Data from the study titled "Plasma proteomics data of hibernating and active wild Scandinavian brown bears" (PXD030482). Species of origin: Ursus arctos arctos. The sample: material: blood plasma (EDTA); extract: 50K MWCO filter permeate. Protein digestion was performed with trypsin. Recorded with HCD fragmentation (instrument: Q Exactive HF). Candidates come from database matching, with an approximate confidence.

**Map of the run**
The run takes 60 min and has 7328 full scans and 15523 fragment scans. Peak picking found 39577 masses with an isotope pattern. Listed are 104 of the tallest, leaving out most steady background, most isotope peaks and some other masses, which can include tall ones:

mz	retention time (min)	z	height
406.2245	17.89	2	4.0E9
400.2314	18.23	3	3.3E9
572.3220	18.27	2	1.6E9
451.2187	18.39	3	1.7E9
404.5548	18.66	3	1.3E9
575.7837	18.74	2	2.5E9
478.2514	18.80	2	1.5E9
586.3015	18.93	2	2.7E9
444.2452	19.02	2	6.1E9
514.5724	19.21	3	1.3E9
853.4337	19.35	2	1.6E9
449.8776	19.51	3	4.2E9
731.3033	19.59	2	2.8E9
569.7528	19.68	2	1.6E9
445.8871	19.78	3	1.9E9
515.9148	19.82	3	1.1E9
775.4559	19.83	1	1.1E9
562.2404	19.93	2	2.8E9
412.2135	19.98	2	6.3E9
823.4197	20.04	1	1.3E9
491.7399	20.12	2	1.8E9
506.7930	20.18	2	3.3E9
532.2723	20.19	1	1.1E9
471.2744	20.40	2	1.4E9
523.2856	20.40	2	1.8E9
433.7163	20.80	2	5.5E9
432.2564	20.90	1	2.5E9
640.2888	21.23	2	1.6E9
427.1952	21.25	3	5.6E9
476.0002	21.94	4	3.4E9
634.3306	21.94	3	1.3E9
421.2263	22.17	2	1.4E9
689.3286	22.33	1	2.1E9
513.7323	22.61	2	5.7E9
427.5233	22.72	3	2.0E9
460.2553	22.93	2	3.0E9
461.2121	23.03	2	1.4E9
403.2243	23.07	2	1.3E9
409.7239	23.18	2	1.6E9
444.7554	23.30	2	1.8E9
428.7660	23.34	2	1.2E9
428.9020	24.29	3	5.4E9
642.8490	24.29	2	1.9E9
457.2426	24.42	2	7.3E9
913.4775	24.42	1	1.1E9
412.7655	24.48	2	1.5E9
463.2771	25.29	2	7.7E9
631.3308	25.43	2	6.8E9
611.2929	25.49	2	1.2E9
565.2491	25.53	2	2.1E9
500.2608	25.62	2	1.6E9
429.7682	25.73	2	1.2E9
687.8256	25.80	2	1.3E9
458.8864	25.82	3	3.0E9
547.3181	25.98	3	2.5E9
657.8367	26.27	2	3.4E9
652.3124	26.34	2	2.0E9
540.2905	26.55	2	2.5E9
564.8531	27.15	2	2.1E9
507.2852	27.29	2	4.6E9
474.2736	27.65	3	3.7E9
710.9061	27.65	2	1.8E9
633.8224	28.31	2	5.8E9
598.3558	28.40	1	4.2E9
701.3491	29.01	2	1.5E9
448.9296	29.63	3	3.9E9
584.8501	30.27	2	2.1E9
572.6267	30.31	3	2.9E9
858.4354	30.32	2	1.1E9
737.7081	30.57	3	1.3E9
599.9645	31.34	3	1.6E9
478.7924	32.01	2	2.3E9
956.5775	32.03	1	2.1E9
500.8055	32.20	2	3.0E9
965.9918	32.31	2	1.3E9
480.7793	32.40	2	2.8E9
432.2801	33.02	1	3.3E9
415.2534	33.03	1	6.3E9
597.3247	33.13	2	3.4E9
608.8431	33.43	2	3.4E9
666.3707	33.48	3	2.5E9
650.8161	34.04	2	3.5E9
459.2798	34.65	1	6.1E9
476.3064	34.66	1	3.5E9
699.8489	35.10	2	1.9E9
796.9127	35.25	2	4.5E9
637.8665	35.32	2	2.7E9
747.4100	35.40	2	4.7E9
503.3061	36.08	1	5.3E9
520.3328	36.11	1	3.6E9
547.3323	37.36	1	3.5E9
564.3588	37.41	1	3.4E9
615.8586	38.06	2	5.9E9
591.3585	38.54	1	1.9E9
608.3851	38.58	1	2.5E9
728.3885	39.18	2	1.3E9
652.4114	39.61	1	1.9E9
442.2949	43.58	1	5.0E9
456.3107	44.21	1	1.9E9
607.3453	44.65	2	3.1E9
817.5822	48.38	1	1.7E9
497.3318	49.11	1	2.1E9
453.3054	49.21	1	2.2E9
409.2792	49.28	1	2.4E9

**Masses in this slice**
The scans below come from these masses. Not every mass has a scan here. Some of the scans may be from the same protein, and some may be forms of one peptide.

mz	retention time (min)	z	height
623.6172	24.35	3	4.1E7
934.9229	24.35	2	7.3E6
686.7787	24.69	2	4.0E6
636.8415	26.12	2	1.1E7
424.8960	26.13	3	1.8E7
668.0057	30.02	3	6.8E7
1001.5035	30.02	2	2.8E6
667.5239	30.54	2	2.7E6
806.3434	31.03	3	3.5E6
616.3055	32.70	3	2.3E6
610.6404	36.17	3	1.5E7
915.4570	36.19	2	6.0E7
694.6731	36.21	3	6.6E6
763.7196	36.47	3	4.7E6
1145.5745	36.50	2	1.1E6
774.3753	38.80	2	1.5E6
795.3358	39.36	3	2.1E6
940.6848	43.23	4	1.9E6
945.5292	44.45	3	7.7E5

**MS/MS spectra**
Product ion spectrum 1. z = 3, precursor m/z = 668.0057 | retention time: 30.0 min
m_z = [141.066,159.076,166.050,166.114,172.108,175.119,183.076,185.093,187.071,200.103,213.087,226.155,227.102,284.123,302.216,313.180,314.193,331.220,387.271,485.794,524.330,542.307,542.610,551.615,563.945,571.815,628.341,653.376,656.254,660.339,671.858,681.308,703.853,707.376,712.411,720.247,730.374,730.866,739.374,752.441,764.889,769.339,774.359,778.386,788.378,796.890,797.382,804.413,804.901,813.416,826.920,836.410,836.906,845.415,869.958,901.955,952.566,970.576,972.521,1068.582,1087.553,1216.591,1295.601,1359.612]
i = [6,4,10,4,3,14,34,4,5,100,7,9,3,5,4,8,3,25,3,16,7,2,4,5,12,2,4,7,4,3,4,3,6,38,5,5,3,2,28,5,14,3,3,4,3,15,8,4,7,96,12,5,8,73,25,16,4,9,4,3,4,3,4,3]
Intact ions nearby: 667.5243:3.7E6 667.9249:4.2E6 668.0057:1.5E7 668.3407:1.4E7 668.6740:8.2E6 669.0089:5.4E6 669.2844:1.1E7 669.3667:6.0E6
Best candidate: AQLPDASSM[+15.9949]DLQGLIDRR (confidence 99%)
Source protein: Vitamin D-binding protein (GC, A0A452TH18, Ursus maritimus)
Ion assignments: 141.066 internal AS-H2O; 159.076 internal AS; 166.114 y2^2+; 172.108 a2; 175.119 y1; 183.076 b2-NH3; 185.093 internal PD-CO; 187.071 internal DA; 200.103 b2; 213.087 internal PD; 284.123 internal PDA; 314.193 y2-NH3; 331.220 y2; 485.794 y8^2+; 542.307 y4-NH3; 563.945 y15^3+; 628.341 y11-CH4SO^2+; 660.339 y11^2+; 671.858 y12-CH4SO^2+; 703.853 y12^2+; 707.376 y13-CH4SO^2+; 712.411 y6-NH3; 730.374 y13-H2O^2+; 730.866 y13-NH3^2+; 739.374 y13^2+; 764.889 y14-CH4SO^2+; 788.378 y14-NH3^2+; 796.890 y14^2+; 813.416 y15-CH4SO^2+; 836.410 y15-H2O^2+; 836.906 y15-NH3^2+; 845.415 y15^2+; 869.958 y16-CH4SO^2+; 901.955 y16^2+; 952.566 y8-H2O; 970.576 y8; 1068.582 y9-NH3

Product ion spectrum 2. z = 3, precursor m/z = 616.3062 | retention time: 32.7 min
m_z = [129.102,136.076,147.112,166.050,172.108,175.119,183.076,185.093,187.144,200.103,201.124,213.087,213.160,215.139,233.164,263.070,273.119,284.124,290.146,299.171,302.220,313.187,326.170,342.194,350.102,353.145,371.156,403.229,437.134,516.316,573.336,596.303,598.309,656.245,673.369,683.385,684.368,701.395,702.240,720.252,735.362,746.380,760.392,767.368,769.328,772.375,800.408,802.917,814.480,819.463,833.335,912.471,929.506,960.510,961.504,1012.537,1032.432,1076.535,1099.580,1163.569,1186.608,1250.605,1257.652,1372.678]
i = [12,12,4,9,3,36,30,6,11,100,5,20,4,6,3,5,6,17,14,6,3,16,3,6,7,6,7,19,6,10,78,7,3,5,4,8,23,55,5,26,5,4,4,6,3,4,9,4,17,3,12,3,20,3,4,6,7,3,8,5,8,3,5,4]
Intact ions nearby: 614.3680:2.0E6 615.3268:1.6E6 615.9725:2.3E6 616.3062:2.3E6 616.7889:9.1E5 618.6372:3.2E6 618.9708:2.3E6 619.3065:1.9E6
Best candidate: AQLPDASSM[+15.9949]DLQGLIDR isolated at M+1 (confidence 99%)
Source protein: Vitamin D-binding protein (GC, A0A452TH18, Ursus maritimus)
Ion assignments: 172.108 a2; 175.119 y1; 183.076 b2-NH3; 185.093 internal PD-CO; 200.103 b2; 213.087 internal PD; 263.070 internal M[+15.9949]D; 273.119 y2-NH3; 284.124 internal PDA; 290.146 y2; 299.171 internal LQG; 313.187 b3; 326.170 internal LPD; 342.194 y6-H2O^2+; 350.102 internal SM[+15.9949]D; 371.156 internal PDAS; 403.229 y3; 437.134 internal SSM[+15.9949]D; 516.316 y4; 573.336 y5; 596.303 b6; 683.385 y6-H2O; 684.368 y6-NH3; 701.395 y6; 735.362 y14-CH4SO^2+; 767.368 y14^2+; 814.480 y7; 912.471 y8-NH3; 929.506 y8; 1012.537 y9-CH4SO; 1032.432 b10; 1076.535 y9; 1099.580 y10-CH4SO; 1163.569 y10; 1186.608 y11-CH4SO; 1250.605 y11; 1257.652 y12-CH4SO; 1372.678 y13-CH4SO

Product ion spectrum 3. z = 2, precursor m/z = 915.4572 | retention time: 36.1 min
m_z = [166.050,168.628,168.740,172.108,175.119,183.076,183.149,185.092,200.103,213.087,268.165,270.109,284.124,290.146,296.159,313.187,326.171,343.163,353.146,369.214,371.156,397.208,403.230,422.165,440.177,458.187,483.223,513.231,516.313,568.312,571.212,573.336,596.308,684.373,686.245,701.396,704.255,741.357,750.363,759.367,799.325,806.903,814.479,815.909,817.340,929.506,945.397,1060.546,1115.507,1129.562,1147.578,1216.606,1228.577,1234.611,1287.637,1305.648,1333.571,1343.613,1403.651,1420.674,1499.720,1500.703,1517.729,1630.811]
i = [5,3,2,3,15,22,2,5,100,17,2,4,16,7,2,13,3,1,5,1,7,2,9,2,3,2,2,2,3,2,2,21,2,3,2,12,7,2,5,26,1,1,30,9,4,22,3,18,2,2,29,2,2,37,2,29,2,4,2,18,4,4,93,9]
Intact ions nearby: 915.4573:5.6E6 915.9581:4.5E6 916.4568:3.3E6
Against scan 1, this peptide measures about 172.10 Da lighter. Recurring here: scan 1's b2 and y1. Moved by the same mass, divided by the ion's charge: scan 1's y15^2+ to 759.367 (y14^2+ here), y16^2+ to 815.909 (y15^2+ here).
Best candidate: AQLPDASSMDLQGLIDR (confidence 99%)
Source protein: Vitamin D-binding protein (GC, A0A452TH18, Ursus maritimus)
Ion assignments: 172.108 a2; 175.119 y1; 183.076 b2-NH3; 185.092 internal PD-CO; 200.103 b2; 213.087 internal PD; 284.124 internal PDA; 290.146 y2; 296.159 b3-NH3; 313.187 b3; 326.171 internal LPD; 371.156 internal PDAS; 397.208 internal LPDA; 403.230 y3; 458.187 internal PDASS; 516.313 y4; 568.312 a6; 573.336 y5; 596.308 b6; 684.373 y6-NH3; 701.396 y6; 750.363 y14-H2O^2+; 759.367 y14^2+; 806.903 y15-H2O^2+; 814.479 y7; 815.909 y15^2+; 929.506 y8; 1060.546 y9; 1129.562 y10-H2O; 1147.578 y10; 1216.606 y11-H2O; 1234.611 y11; 1287.637 y12-H2O; 1305.648 y12; 1403.651 y13-NH3; 1420.674 y13; 1499.720 y14-H2O; 1500.703 y14-NH3; 1517.729 y14; 1630.811 y15

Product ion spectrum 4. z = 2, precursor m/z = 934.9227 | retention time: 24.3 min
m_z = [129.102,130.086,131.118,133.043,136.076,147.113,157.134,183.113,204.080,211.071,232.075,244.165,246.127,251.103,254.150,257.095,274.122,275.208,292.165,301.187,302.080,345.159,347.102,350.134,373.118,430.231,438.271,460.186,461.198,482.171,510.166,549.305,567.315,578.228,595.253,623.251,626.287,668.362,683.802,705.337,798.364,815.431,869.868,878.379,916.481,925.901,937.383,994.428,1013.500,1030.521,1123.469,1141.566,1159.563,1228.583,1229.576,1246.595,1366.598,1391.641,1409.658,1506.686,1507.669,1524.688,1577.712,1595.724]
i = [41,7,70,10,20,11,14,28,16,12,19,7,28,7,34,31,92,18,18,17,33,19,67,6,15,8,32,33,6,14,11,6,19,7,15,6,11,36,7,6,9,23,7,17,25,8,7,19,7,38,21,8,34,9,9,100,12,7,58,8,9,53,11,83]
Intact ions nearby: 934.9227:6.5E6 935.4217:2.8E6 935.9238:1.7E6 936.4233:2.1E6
Best candidate: LC[+57.0215]ADYSENTFTEYKK (confidence 99%)
Source protein: Vitamin D-binding protein (GC, A0A452TH18, Ursus maritimus)
Ion assignments: 129.102 y1-H2O; 130.086 y1-NH3; 133.043 C(cam) immonium; 136.076 Y immonium; 147.113 y1; 204.080 internal C[+57.0215]A-CO; 232.075 internal C[+57.0215]A; 246.127 a2; 251.103 internal YS; 274.122 b2; 275.208 y2; 292.165 internal YK; 345.159 b3; 347.102 internal C[+57.0215]AD; 350.134 internal ADY; 438.271 y3; 460.186 b4; 510.166 internal C[+57.0215]ADY; 549.305 y4-H2O; 567.315 y4; 595.253 a5; 623.251 b5; 668.362 y5; 705.337 y11^2+; 798.364 y13^2+; 815.431 y6; 869.868 y14-NH3^2+; 878.379 y14^2+; 916.481 y7; 1013.500 y8-NH3; 1030.521 y8; 1159.563 y9; 1228.583 y10-H2O; 1229.576 y10-NH3; 1246.595 y10; 1391.641 y11-H2O; 1409.658 y11; 1506.686 y12-H2O; 1507.669 y12-NH3; 1524.688 y12; 1577.712 y13-H2O; 1595.724 y13

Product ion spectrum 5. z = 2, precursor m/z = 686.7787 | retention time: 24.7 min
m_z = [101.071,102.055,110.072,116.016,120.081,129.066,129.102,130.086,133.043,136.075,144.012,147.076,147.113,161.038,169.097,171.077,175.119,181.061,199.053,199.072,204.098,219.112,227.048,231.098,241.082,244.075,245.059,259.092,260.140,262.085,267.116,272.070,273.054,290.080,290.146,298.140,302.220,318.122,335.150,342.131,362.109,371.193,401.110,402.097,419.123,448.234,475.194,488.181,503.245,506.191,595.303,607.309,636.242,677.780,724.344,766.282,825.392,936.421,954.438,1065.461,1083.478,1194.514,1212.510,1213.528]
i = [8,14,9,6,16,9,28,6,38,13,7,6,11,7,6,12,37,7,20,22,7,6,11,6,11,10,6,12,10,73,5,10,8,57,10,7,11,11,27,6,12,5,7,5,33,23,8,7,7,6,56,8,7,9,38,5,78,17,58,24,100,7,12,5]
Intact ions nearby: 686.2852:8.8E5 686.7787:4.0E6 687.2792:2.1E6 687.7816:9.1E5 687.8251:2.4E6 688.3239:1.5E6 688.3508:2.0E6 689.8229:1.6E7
Best candidate: C[+57.0215]EEETEFIC[+57.0215]R (confidence 99%)
Source protein: Plasminogen (PLG, A0A452U5Q3, Ursus maritimus)
Ion assignments: 102.055 E immonium; 120.081 F immonium; 133.043 a1; 175.119 y1; 231.098 internal ET; 241.082 internal EE-H2O; 259.092 internal EE; 262.085 a2; 272.070 b2-H2O; 290.080 b2; 318.122 y2-NH3; 335.150 y2; 401.110 b3-H2O; 419.123 b3; 448.234 y3; 595.303 y4; 677.780 precursor-H2O^2+; 724.344 y5; 825.392 y6; 936.421 y7-H2O; 954.438 y7; 1065.461 y8-H2O; 1083.478 y8; 1194.514 y9-H2O; 1212.510 y9

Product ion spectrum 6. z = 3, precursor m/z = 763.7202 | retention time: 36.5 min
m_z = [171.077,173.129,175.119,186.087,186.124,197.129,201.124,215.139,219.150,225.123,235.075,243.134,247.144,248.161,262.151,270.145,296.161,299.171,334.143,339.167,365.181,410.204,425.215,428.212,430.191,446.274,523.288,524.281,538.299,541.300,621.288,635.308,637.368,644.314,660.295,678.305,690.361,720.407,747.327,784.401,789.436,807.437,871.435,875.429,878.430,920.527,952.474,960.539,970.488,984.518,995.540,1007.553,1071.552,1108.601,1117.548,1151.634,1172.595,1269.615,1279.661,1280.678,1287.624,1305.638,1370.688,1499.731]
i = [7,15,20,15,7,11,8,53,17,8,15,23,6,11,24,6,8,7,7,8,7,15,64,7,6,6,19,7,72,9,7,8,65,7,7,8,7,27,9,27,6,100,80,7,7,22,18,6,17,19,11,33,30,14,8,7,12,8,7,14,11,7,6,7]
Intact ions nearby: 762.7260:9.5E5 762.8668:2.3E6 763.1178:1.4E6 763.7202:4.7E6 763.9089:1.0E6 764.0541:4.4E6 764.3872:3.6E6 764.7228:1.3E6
Best candidate: ELANLGKEDFTSLSM[+15.9949]VLYSR (confidence 99%)
Source protein: Vitamin D-binding protein (GC, A0A452TH18, Ursus maritimus)
Ion assignments: 173.129 internal SL-CO; 175.119 y1; 186.087 internal AN; 186.124 internal GK; 201.124 internal SL; 215.139 a2; 225.123 b2-H2O; 235.075 internal SM[+15.9949]; 243.134 b2; 262.151 y2; 296.161 b3-H2O; 299.171 internal LAN; 334.143 internal SM[+15.9949]V; 410.204 b4-H2O; 425.215 y3; 428.212 b4; 430.191 internal GKED; 523.288 b5-H2O; 538.299 y4; 541.300 b5; 637.368 y5; 644.314 b12-H2O^2+; 720.407 y6-CH4SO; 784.401 y6; 807.437 y7-CH4SO; 871.435 y7; 920.527 y8-CH4SO; 952.474 b9-H2O; 970.488 b9; 984.518 y8; 1007.553 y9-CH4SO; 1071.552 y9; 1108.601 y10-CH4SO; 1117.548 b10; 1172.595 y10; 1287.624 b12-H2O; 1305.638 b12; 1370.688 y12-CH4SO; 1499.731 y13-CH4SO

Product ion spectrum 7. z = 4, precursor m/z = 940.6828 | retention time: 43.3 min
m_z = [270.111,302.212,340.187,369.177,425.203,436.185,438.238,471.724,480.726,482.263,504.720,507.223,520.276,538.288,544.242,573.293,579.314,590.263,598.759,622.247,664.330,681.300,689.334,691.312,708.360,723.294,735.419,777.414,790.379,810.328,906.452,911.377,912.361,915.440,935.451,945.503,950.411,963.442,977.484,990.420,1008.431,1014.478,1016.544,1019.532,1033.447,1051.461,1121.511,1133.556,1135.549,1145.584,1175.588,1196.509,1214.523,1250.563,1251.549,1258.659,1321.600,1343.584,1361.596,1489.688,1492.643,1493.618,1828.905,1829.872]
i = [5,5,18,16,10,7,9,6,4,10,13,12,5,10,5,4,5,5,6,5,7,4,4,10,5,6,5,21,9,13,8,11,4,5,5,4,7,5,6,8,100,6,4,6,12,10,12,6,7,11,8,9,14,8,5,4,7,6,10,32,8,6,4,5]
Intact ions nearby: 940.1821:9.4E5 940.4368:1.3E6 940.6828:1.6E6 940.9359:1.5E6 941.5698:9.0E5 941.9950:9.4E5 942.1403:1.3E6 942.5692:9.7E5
Best candidate: TPMDVFVC[+57.0215]TYFMPAAPTPELPAAELPTSTDAC[+57.0215]EK isolated at M+2 (confidence 99%)
Source protein: Vitamin D-binding protein (GC, A0A452TH18, Ursus maritimus)
Ion assignments: 340.187 internal PEL; 369.177 internal PAAE; 425.203 internal PTPE; 436.185 y3; 438.238 internal PAAPT; 482.263 internal PAAEL; 504.720 y9^2+; 507.223 y4; 538.288 internal PTPEL; 544.242 b5; 579.314 internal PELPAA; 590.263 internal PMDVF; 622.247 y5; 689.334 internal PMDVFV; 691.312 b6; 723.294 y6; 790.379 b7; 810.328 y7; 911.377 y8; 950.411 b8; 990.420 y9-H2O; 1008.431 y9; 1033.447 b9-H2O; 1051.461 b9; 1121.511 y10; 1133.556 y22^2+; 1196.509 b10-H2O; 1214.523 b10; 1250.563 y11; 1321.600 y12; 1343.584 b11-H2O; 1361.596 b11; 1489.688 y14; 1492.643 b12

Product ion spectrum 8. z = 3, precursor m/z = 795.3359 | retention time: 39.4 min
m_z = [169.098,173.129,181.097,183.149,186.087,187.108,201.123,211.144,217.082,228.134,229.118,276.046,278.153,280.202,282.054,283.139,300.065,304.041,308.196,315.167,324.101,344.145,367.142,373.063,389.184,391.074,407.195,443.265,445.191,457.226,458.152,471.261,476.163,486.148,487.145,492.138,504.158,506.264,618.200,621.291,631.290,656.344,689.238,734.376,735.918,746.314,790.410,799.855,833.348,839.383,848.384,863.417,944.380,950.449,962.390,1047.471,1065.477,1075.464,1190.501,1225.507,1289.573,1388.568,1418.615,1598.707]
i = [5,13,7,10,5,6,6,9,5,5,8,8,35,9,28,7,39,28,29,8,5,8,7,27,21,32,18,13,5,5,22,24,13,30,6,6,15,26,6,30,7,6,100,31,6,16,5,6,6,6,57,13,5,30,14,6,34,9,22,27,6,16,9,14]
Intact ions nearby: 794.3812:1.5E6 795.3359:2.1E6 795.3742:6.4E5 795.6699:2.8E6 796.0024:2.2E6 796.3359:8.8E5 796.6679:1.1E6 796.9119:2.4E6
Best candidate: C[+39.9949]C[+57.0215]SINAPPLYC[+57.0215]DSEIDVEMK (confidence 90%)
Source protein: Vitamin D-binding protein (GC, A0A452TH18, Ursus maritimus)
Ion assignments: 169.098 internal AP; 173.129 internal SI-CO; 183.149 internal PL-CO; 186.087 internal NA; 201.123 internal SI; 211.144 internal PL; 217.082 internal SE; 228.134 internal IN; 229.118 internal ID; 276.046 a2; 278.153 y2; 283.139 internal NAP; 304.041 b2; 308.196 internal PPL; 315.167 internal SIN; 324.101 internal YC[+57.0215]; 344.145 internal DVE; 373.063 b3-H2O; 389.184 y3-H2O; 391.074 b3; 407.195 y3; 445.191 internal DSEI; 457.226 internal EIDV; 471.261 internal PPLY; 476.163 a4; 486.148 b4-H2O; 492.138 internal C[+57.0215]DSE; 504.158 b4; 506.264 y4; 618.200 b5; 621.291 y5; 631.290 internal PPLYC[+57.0215]; 689.238 b6; 734.376 y6; 746.314 internal PPLYC[+57.0215]D; 799.855 y13^2+; 839.383 y14-H2O^2+; 848.384 y14^2+; 863.417 y7; 950.449 y8; 1047.471 y9-H2O; 1065.477 y9; 1225.507 y10; 1388.568 y11; 1598.707 y13

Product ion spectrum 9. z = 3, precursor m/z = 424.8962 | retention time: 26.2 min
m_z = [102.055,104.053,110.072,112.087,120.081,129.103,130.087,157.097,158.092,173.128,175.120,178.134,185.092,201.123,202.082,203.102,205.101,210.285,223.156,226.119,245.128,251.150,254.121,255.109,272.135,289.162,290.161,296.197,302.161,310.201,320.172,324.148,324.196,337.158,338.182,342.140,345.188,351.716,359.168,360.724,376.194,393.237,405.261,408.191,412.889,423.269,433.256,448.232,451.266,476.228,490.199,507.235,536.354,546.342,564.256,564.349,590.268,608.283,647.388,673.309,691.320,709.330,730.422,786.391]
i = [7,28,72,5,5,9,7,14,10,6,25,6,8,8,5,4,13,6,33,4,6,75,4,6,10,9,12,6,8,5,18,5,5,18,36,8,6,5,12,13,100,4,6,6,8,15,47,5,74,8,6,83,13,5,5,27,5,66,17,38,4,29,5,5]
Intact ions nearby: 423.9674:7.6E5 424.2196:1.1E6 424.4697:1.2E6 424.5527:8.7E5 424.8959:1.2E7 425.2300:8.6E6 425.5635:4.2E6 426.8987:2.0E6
Best candidate: HLSLLTTMSNR (confidence 99%)
Source protein: Vitamin D-binding protein (GC, A0A452TH18, Ursus maritimus)
Ion assignments: 104.053 M immonium; 110.072 H immonium; 112.087 R-NH3 immonium; 158.092 y1-NH3; 173.128 internal LS-CO; 175.120 y1; 185.092 internal TT-H2O; 201.123 internal LS; 202.082 internal SN; 203.102 internal TT; 223.156 a2; 251.150 b2; 254.121 y4^2+; 272.135 y2-NH3; 289.162 y2; 320.172 b3-H2O; 324.196 b6-H2O^2+; 338.182 b3; 359.168 y3-NH3; 376.194 y3; 423.269 a4; 433.256 b4-H2O; 451.266 b4; 507.235 y4; 536.354 a5; 546.342 b5-H2O; 564.349 b5; 590.268 y5-H2O; 608.283 y5; 647.388 b6-H2O; 691.320 y6-H2O; 709.330 y6

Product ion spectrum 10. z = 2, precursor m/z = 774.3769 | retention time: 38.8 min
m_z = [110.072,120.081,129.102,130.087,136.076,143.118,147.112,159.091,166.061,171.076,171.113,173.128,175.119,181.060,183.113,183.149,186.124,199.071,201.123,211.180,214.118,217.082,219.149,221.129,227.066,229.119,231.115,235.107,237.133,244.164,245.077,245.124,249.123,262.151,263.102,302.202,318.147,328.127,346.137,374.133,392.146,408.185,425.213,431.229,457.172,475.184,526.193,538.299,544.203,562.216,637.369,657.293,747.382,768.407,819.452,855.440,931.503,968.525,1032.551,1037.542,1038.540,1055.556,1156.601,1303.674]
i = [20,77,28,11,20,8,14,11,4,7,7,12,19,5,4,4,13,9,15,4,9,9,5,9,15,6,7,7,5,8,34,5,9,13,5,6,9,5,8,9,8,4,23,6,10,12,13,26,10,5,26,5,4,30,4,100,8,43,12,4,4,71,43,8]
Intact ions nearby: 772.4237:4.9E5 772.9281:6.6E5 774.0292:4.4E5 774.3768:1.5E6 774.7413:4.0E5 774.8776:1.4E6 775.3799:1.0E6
Compared with scan 6, the neutral mass is about 741.40 Da lighter. Shared peaks include scan 6's y1, y2, y3, y4 and y5.
Best candidate: EDFTSLSMVLYSR (confidence 99%)
Source protein: Vitamin D-binding protein (GC, A0A452TH18, Ursus maritimus)
Ion assignments: 120.081 F immonium; 136.076 Y immonium; 173.128 internal SL-CO; 175.119 y1; 183.113 internal SL-H2O; 201.123 internal SL; 217.082 a2; 221.129 internal FT-CO; 227.066 b2-H2O; 231.115 internal MV; 235.107 internal DF-CO; 245.077 b2; 245.124 y2-NH3; 249.123 internal FT; 262.151 y2; 263.102 internal DF; 318.147 internal SMV; 374.133 b3-H2O; 392.146 b3; 408.185 y3-NH3; 425.213 y3; 431.229 internal LSMV; 475.184 b4-H2O; 538.299 y4; 562.216 b5-H2O; 637.369 y5; 768.407 y6; 855.440 y7; 968.525 y8; 1037.542 y9-H2O; 1038.540 y9-H2O 13C; 1055.556 y9; 1156.601 y10; 1303.674 y11

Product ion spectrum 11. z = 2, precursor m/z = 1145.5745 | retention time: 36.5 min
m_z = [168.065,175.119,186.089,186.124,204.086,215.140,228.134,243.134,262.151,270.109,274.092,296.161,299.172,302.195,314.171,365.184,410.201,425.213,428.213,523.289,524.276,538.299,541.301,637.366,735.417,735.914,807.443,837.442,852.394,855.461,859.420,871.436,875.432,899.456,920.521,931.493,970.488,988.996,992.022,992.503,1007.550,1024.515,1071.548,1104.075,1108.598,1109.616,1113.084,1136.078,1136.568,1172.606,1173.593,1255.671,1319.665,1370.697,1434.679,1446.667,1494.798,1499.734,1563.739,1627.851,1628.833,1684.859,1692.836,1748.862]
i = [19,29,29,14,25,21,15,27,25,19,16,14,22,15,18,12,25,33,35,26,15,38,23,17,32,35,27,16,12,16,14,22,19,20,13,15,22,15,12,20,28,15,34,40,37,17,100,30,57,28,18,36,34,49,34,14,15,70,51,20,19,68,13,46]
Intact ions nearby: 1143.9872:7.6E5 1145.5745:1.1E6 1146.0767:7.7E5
Best candidate: ELANLGKEDFTSLSM[+15.9949]VLYSR isolated at M+1 (confidence 99%)
Source protein: Vitamin D-binding protein (GC, A0A452TH18, Ursus maritimus)
Ion assignments: 175.119 y1; 186.089 internal AN; 186.124 internal GK; 215.140 a2; 228.134 internal NL; 243.134 b2; 262.151 y2; 296.161 b3-H2O; 299.172 internal LAN; 314.171 b3; 410.201 b4-H2O; 425.213 y3; 428.213 b4; 523.289 b5-H2O; 524.276 b5-NH3; 538.299 y4; 541.301 b5; 637.366 y5; 837.442 b8-H2O; 855.461 b8; 871.436 y7; 920.521 y8-CH4SO; 970.488 b9; 1007.550 y9-CH4SO; 1071.548 y9; 1108.598 y10-CH4SO; 1136.078 precursor-H2O^2+; 1136.568 precursor-NH3^2+; 1172.606 y10; 1255.671 y11-CH4SO; 1319.665 y11; 1370.697 y12-CH4SO; 1434.679 y12; 1499.734 y13-CH4SO; 1563.739 y13; 1684.859 y15-CH4SO; 1748.862 y15

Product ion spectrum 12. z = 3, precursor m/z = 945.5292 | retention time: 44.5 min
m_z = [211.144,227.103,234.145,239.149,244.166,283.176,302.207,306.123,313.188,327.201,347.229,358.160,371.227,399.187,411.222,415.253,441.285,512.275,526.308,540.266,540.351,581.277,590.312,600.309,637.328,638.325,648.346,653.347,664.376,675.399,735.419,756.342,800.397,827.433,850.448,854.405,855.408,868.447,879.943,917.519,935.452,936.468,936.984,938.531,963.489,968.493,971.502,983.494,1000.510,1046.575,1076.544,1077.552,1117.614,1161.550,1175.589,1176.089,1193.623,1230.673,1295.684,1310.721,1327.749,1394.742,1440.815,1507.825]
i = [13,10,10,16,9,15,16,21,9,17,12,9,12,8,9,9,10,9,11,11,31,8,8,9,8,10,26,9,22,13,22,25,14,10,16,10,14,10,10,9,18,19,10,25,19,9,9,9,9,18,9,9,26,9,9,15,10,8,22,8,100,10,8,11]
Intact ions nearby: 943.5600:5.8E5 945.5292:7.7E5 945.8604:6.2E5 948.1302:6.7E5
Best candidate: LAQKVPTAELEDVLPLAEEINTILSK (confidence 99%)
Source protein: Vitamin D-binding protein (GC, A0A452TH18, Ursus maritimus)
Ion assignments: 211.144 internal LP; 234.145 y2; 313.188 b3; 347.229 y3; 358.160 internal LED; 399.187 internal PTAE; 411.222 internal PLAE; 415.253 internal TILS; 441.285 b4; 512.275 internal PTAEL; 526.308 b10^2+; 540.266 internal PLAEE; 540.351 b5; 648.346 b12^2+; 653.347 internal PLAEEI; 664.376 y12^2+; 675.399 y6; 917.519 y8; 938.531 b9; 1046.575 y9; 1117.614 y10; 1230.673 y11; 1295.684 b12; 1310.721 y12-NH3; 1327.749 y12; 1394.742 b13; 1440.815 y13; 1507.825 b14

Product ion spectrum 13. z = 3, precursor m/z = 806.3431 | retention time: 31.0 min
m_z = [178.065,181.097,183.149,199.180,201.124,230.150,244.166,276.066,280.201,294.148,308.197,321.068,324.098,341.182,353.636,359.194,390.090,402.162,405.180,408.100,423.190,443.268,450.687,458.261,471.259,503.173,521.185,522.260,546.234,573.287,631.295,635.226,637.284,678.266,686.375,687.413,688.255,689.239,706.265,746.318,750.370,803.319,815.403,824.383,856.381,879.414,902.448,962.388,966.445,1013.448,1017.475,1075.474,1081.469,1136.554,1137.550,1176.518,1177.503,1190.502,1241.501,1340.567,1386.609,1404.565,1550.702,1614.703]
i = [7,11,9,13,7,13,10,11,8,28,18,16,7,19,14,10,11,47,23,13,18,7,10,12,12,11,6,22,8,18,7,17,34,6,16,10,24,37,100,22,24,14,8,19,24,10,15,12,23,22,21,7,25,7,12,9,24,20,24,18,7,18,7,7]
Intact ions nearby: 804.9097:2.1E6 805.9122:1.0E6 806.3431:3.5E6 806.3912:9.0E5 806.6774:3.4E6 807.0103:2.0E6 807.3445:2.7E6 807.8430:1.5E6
Best candidate: C[+57.0215]C[+57.0215]SINAPPLYC[+57.0215]DSEIDVEM[+15.9949]K (confidence 99%)
Source protein: Vitamin D-binding protein (GC, A0A452TH18, Ursus maritimus)
Ion assignments: 201.124 internal SI; 230.150 y2-CH4SO; 276.066 internal C[+57.0215]D; 294.148 y2; 308.197 internal PPL; 321.068 b2; 324.098 internal YC[+57.0215]; 359.194 y3-CH4SO; 390.090 b3-H2O; 405.180 y3-H2O; 408.100 b3; 423.190 y3; 458.261 y4-CH4SO; 471.259 internal PPLY; 503.173 b4-H2O; 521.185 b4; 522.260 y4; 573.287 y5-CH4SO; 631.295 internal PPLYC[+57.0215]; 635.226 b5; 637.284 y5; 678.266 a6; 686.375 y6-CH4SO; 688.255 b6-H2O; 689.239 b6-NH3; 706.265 b6; 746.318 internal PPLYC[+57.0215]D; 750.370 y6; 803.319 b7; 824.383 y14-CH4SO^2+; 856.381 y14^2+; 879.414 y7; 902.448 y8-CH4SO; 966.445 y8; 1013.448 b9; 1017.475 y9-CH4SO; 1081.469 y9; 1176.518 b10; 1177.503 y10-CH4SO; 1241.501 y10; 1340.567 y11-CH4SO; 1404.565 y11; 1550.702 y13-CH4SO; 1614.703 y13

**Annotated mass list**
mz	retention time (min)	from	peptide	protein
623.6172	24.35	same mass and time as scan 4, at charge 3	LC[+57.0215]ADYSENTFTEYKK	Vitamin D-binding protein (A0A452TH18)
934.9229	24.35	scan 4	LC[+57.0215]ADYSENTFTEYKK	Vitamin D-binding protein (A0A452TH18)
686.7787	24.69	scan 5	C[+57.0215]EEETEFIC[+57.0215]R	PLG
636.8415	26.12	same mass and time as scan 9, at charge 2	HLSLLTTMSNR	Vitamin D-binding protein (A0A452TH18)
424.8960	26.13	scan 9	HLSLLTTMSNR	Vitamin D-binding protein (A0A452TH18)
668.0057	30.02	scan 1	AQLPDASSM[+15.9949]DLQGLIDRR	Vitamin D-binding protein (A0A452TH18)
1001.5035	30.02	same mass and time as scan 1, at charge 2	AQLPDASSM[+15.9949]DLQGLIDRR	Vitamin D-binding protein (A0A452TH18)
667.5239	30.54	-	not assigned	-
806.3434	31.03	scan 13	C[+57.0215]C[+57.0215]SINAPPLYC[+57.0215]DSEIDVEM[+15.9949]K	Vitamin D-binding protein (A0A452TH18)
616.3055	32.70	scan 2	AQLPDASSM[+15.9949]DLQGLIDR isolated at M+1	Vitamin D-binding protein (A0A452TH18)
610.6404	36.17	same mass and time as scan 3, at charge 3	AQLPDASSMDLQGLIDR	Vitamin D-binding protein (A0A452TH18)
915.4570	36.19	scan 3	AQLPDASSMDLQGLIDR	Vitamin D-binding protein (A0A452TH18)
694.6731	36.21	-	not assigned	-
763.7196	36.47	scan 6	ELANLGKEDFTSLSM[+15.9949]VLYSR	Vitamin D-binding protein (A0A452TH18)
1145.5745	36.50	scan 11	ELANLGKEDFTSLSM[+15.9949]VLYSR isolated at M+1	Vitamin D-binding protein (A0A452TH18)
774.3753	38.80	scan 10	EDFTSLSMVLYSR	Vitamin D-binding protein (A0A452TH18)
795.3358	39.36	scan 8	C[+39.9949]C[+57.0215]SINAPPLYC[+57.0215]DSEIDVEMK	Vitamin D-binding protein (A0A452TH18)
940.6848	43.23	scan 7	TPMDVFVC[+57.0215]TYFMPAAPTPELPAAELPTSTDAC[+57.0215]EK isolated at M+2	Vitamin D-binding protein (A0A452TH18)
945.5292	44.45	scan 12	LAQKVPTAELEDVLPLAEEINTILSK	Vitamin D-binding protein (A0A452TH18)

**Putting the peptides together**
- Scans 1, 2, 3, 4, 6, 7, 8, 9, 10, 11, 12 and 13: 9 peptides of Vitamin D-binding protein (GC, A0A452TH18, Ursus maritimus). These scans cover residues 118-137, 295-305, 326-351, 391-424, 493-507, 515-532 and 539-558 of its 561 residues.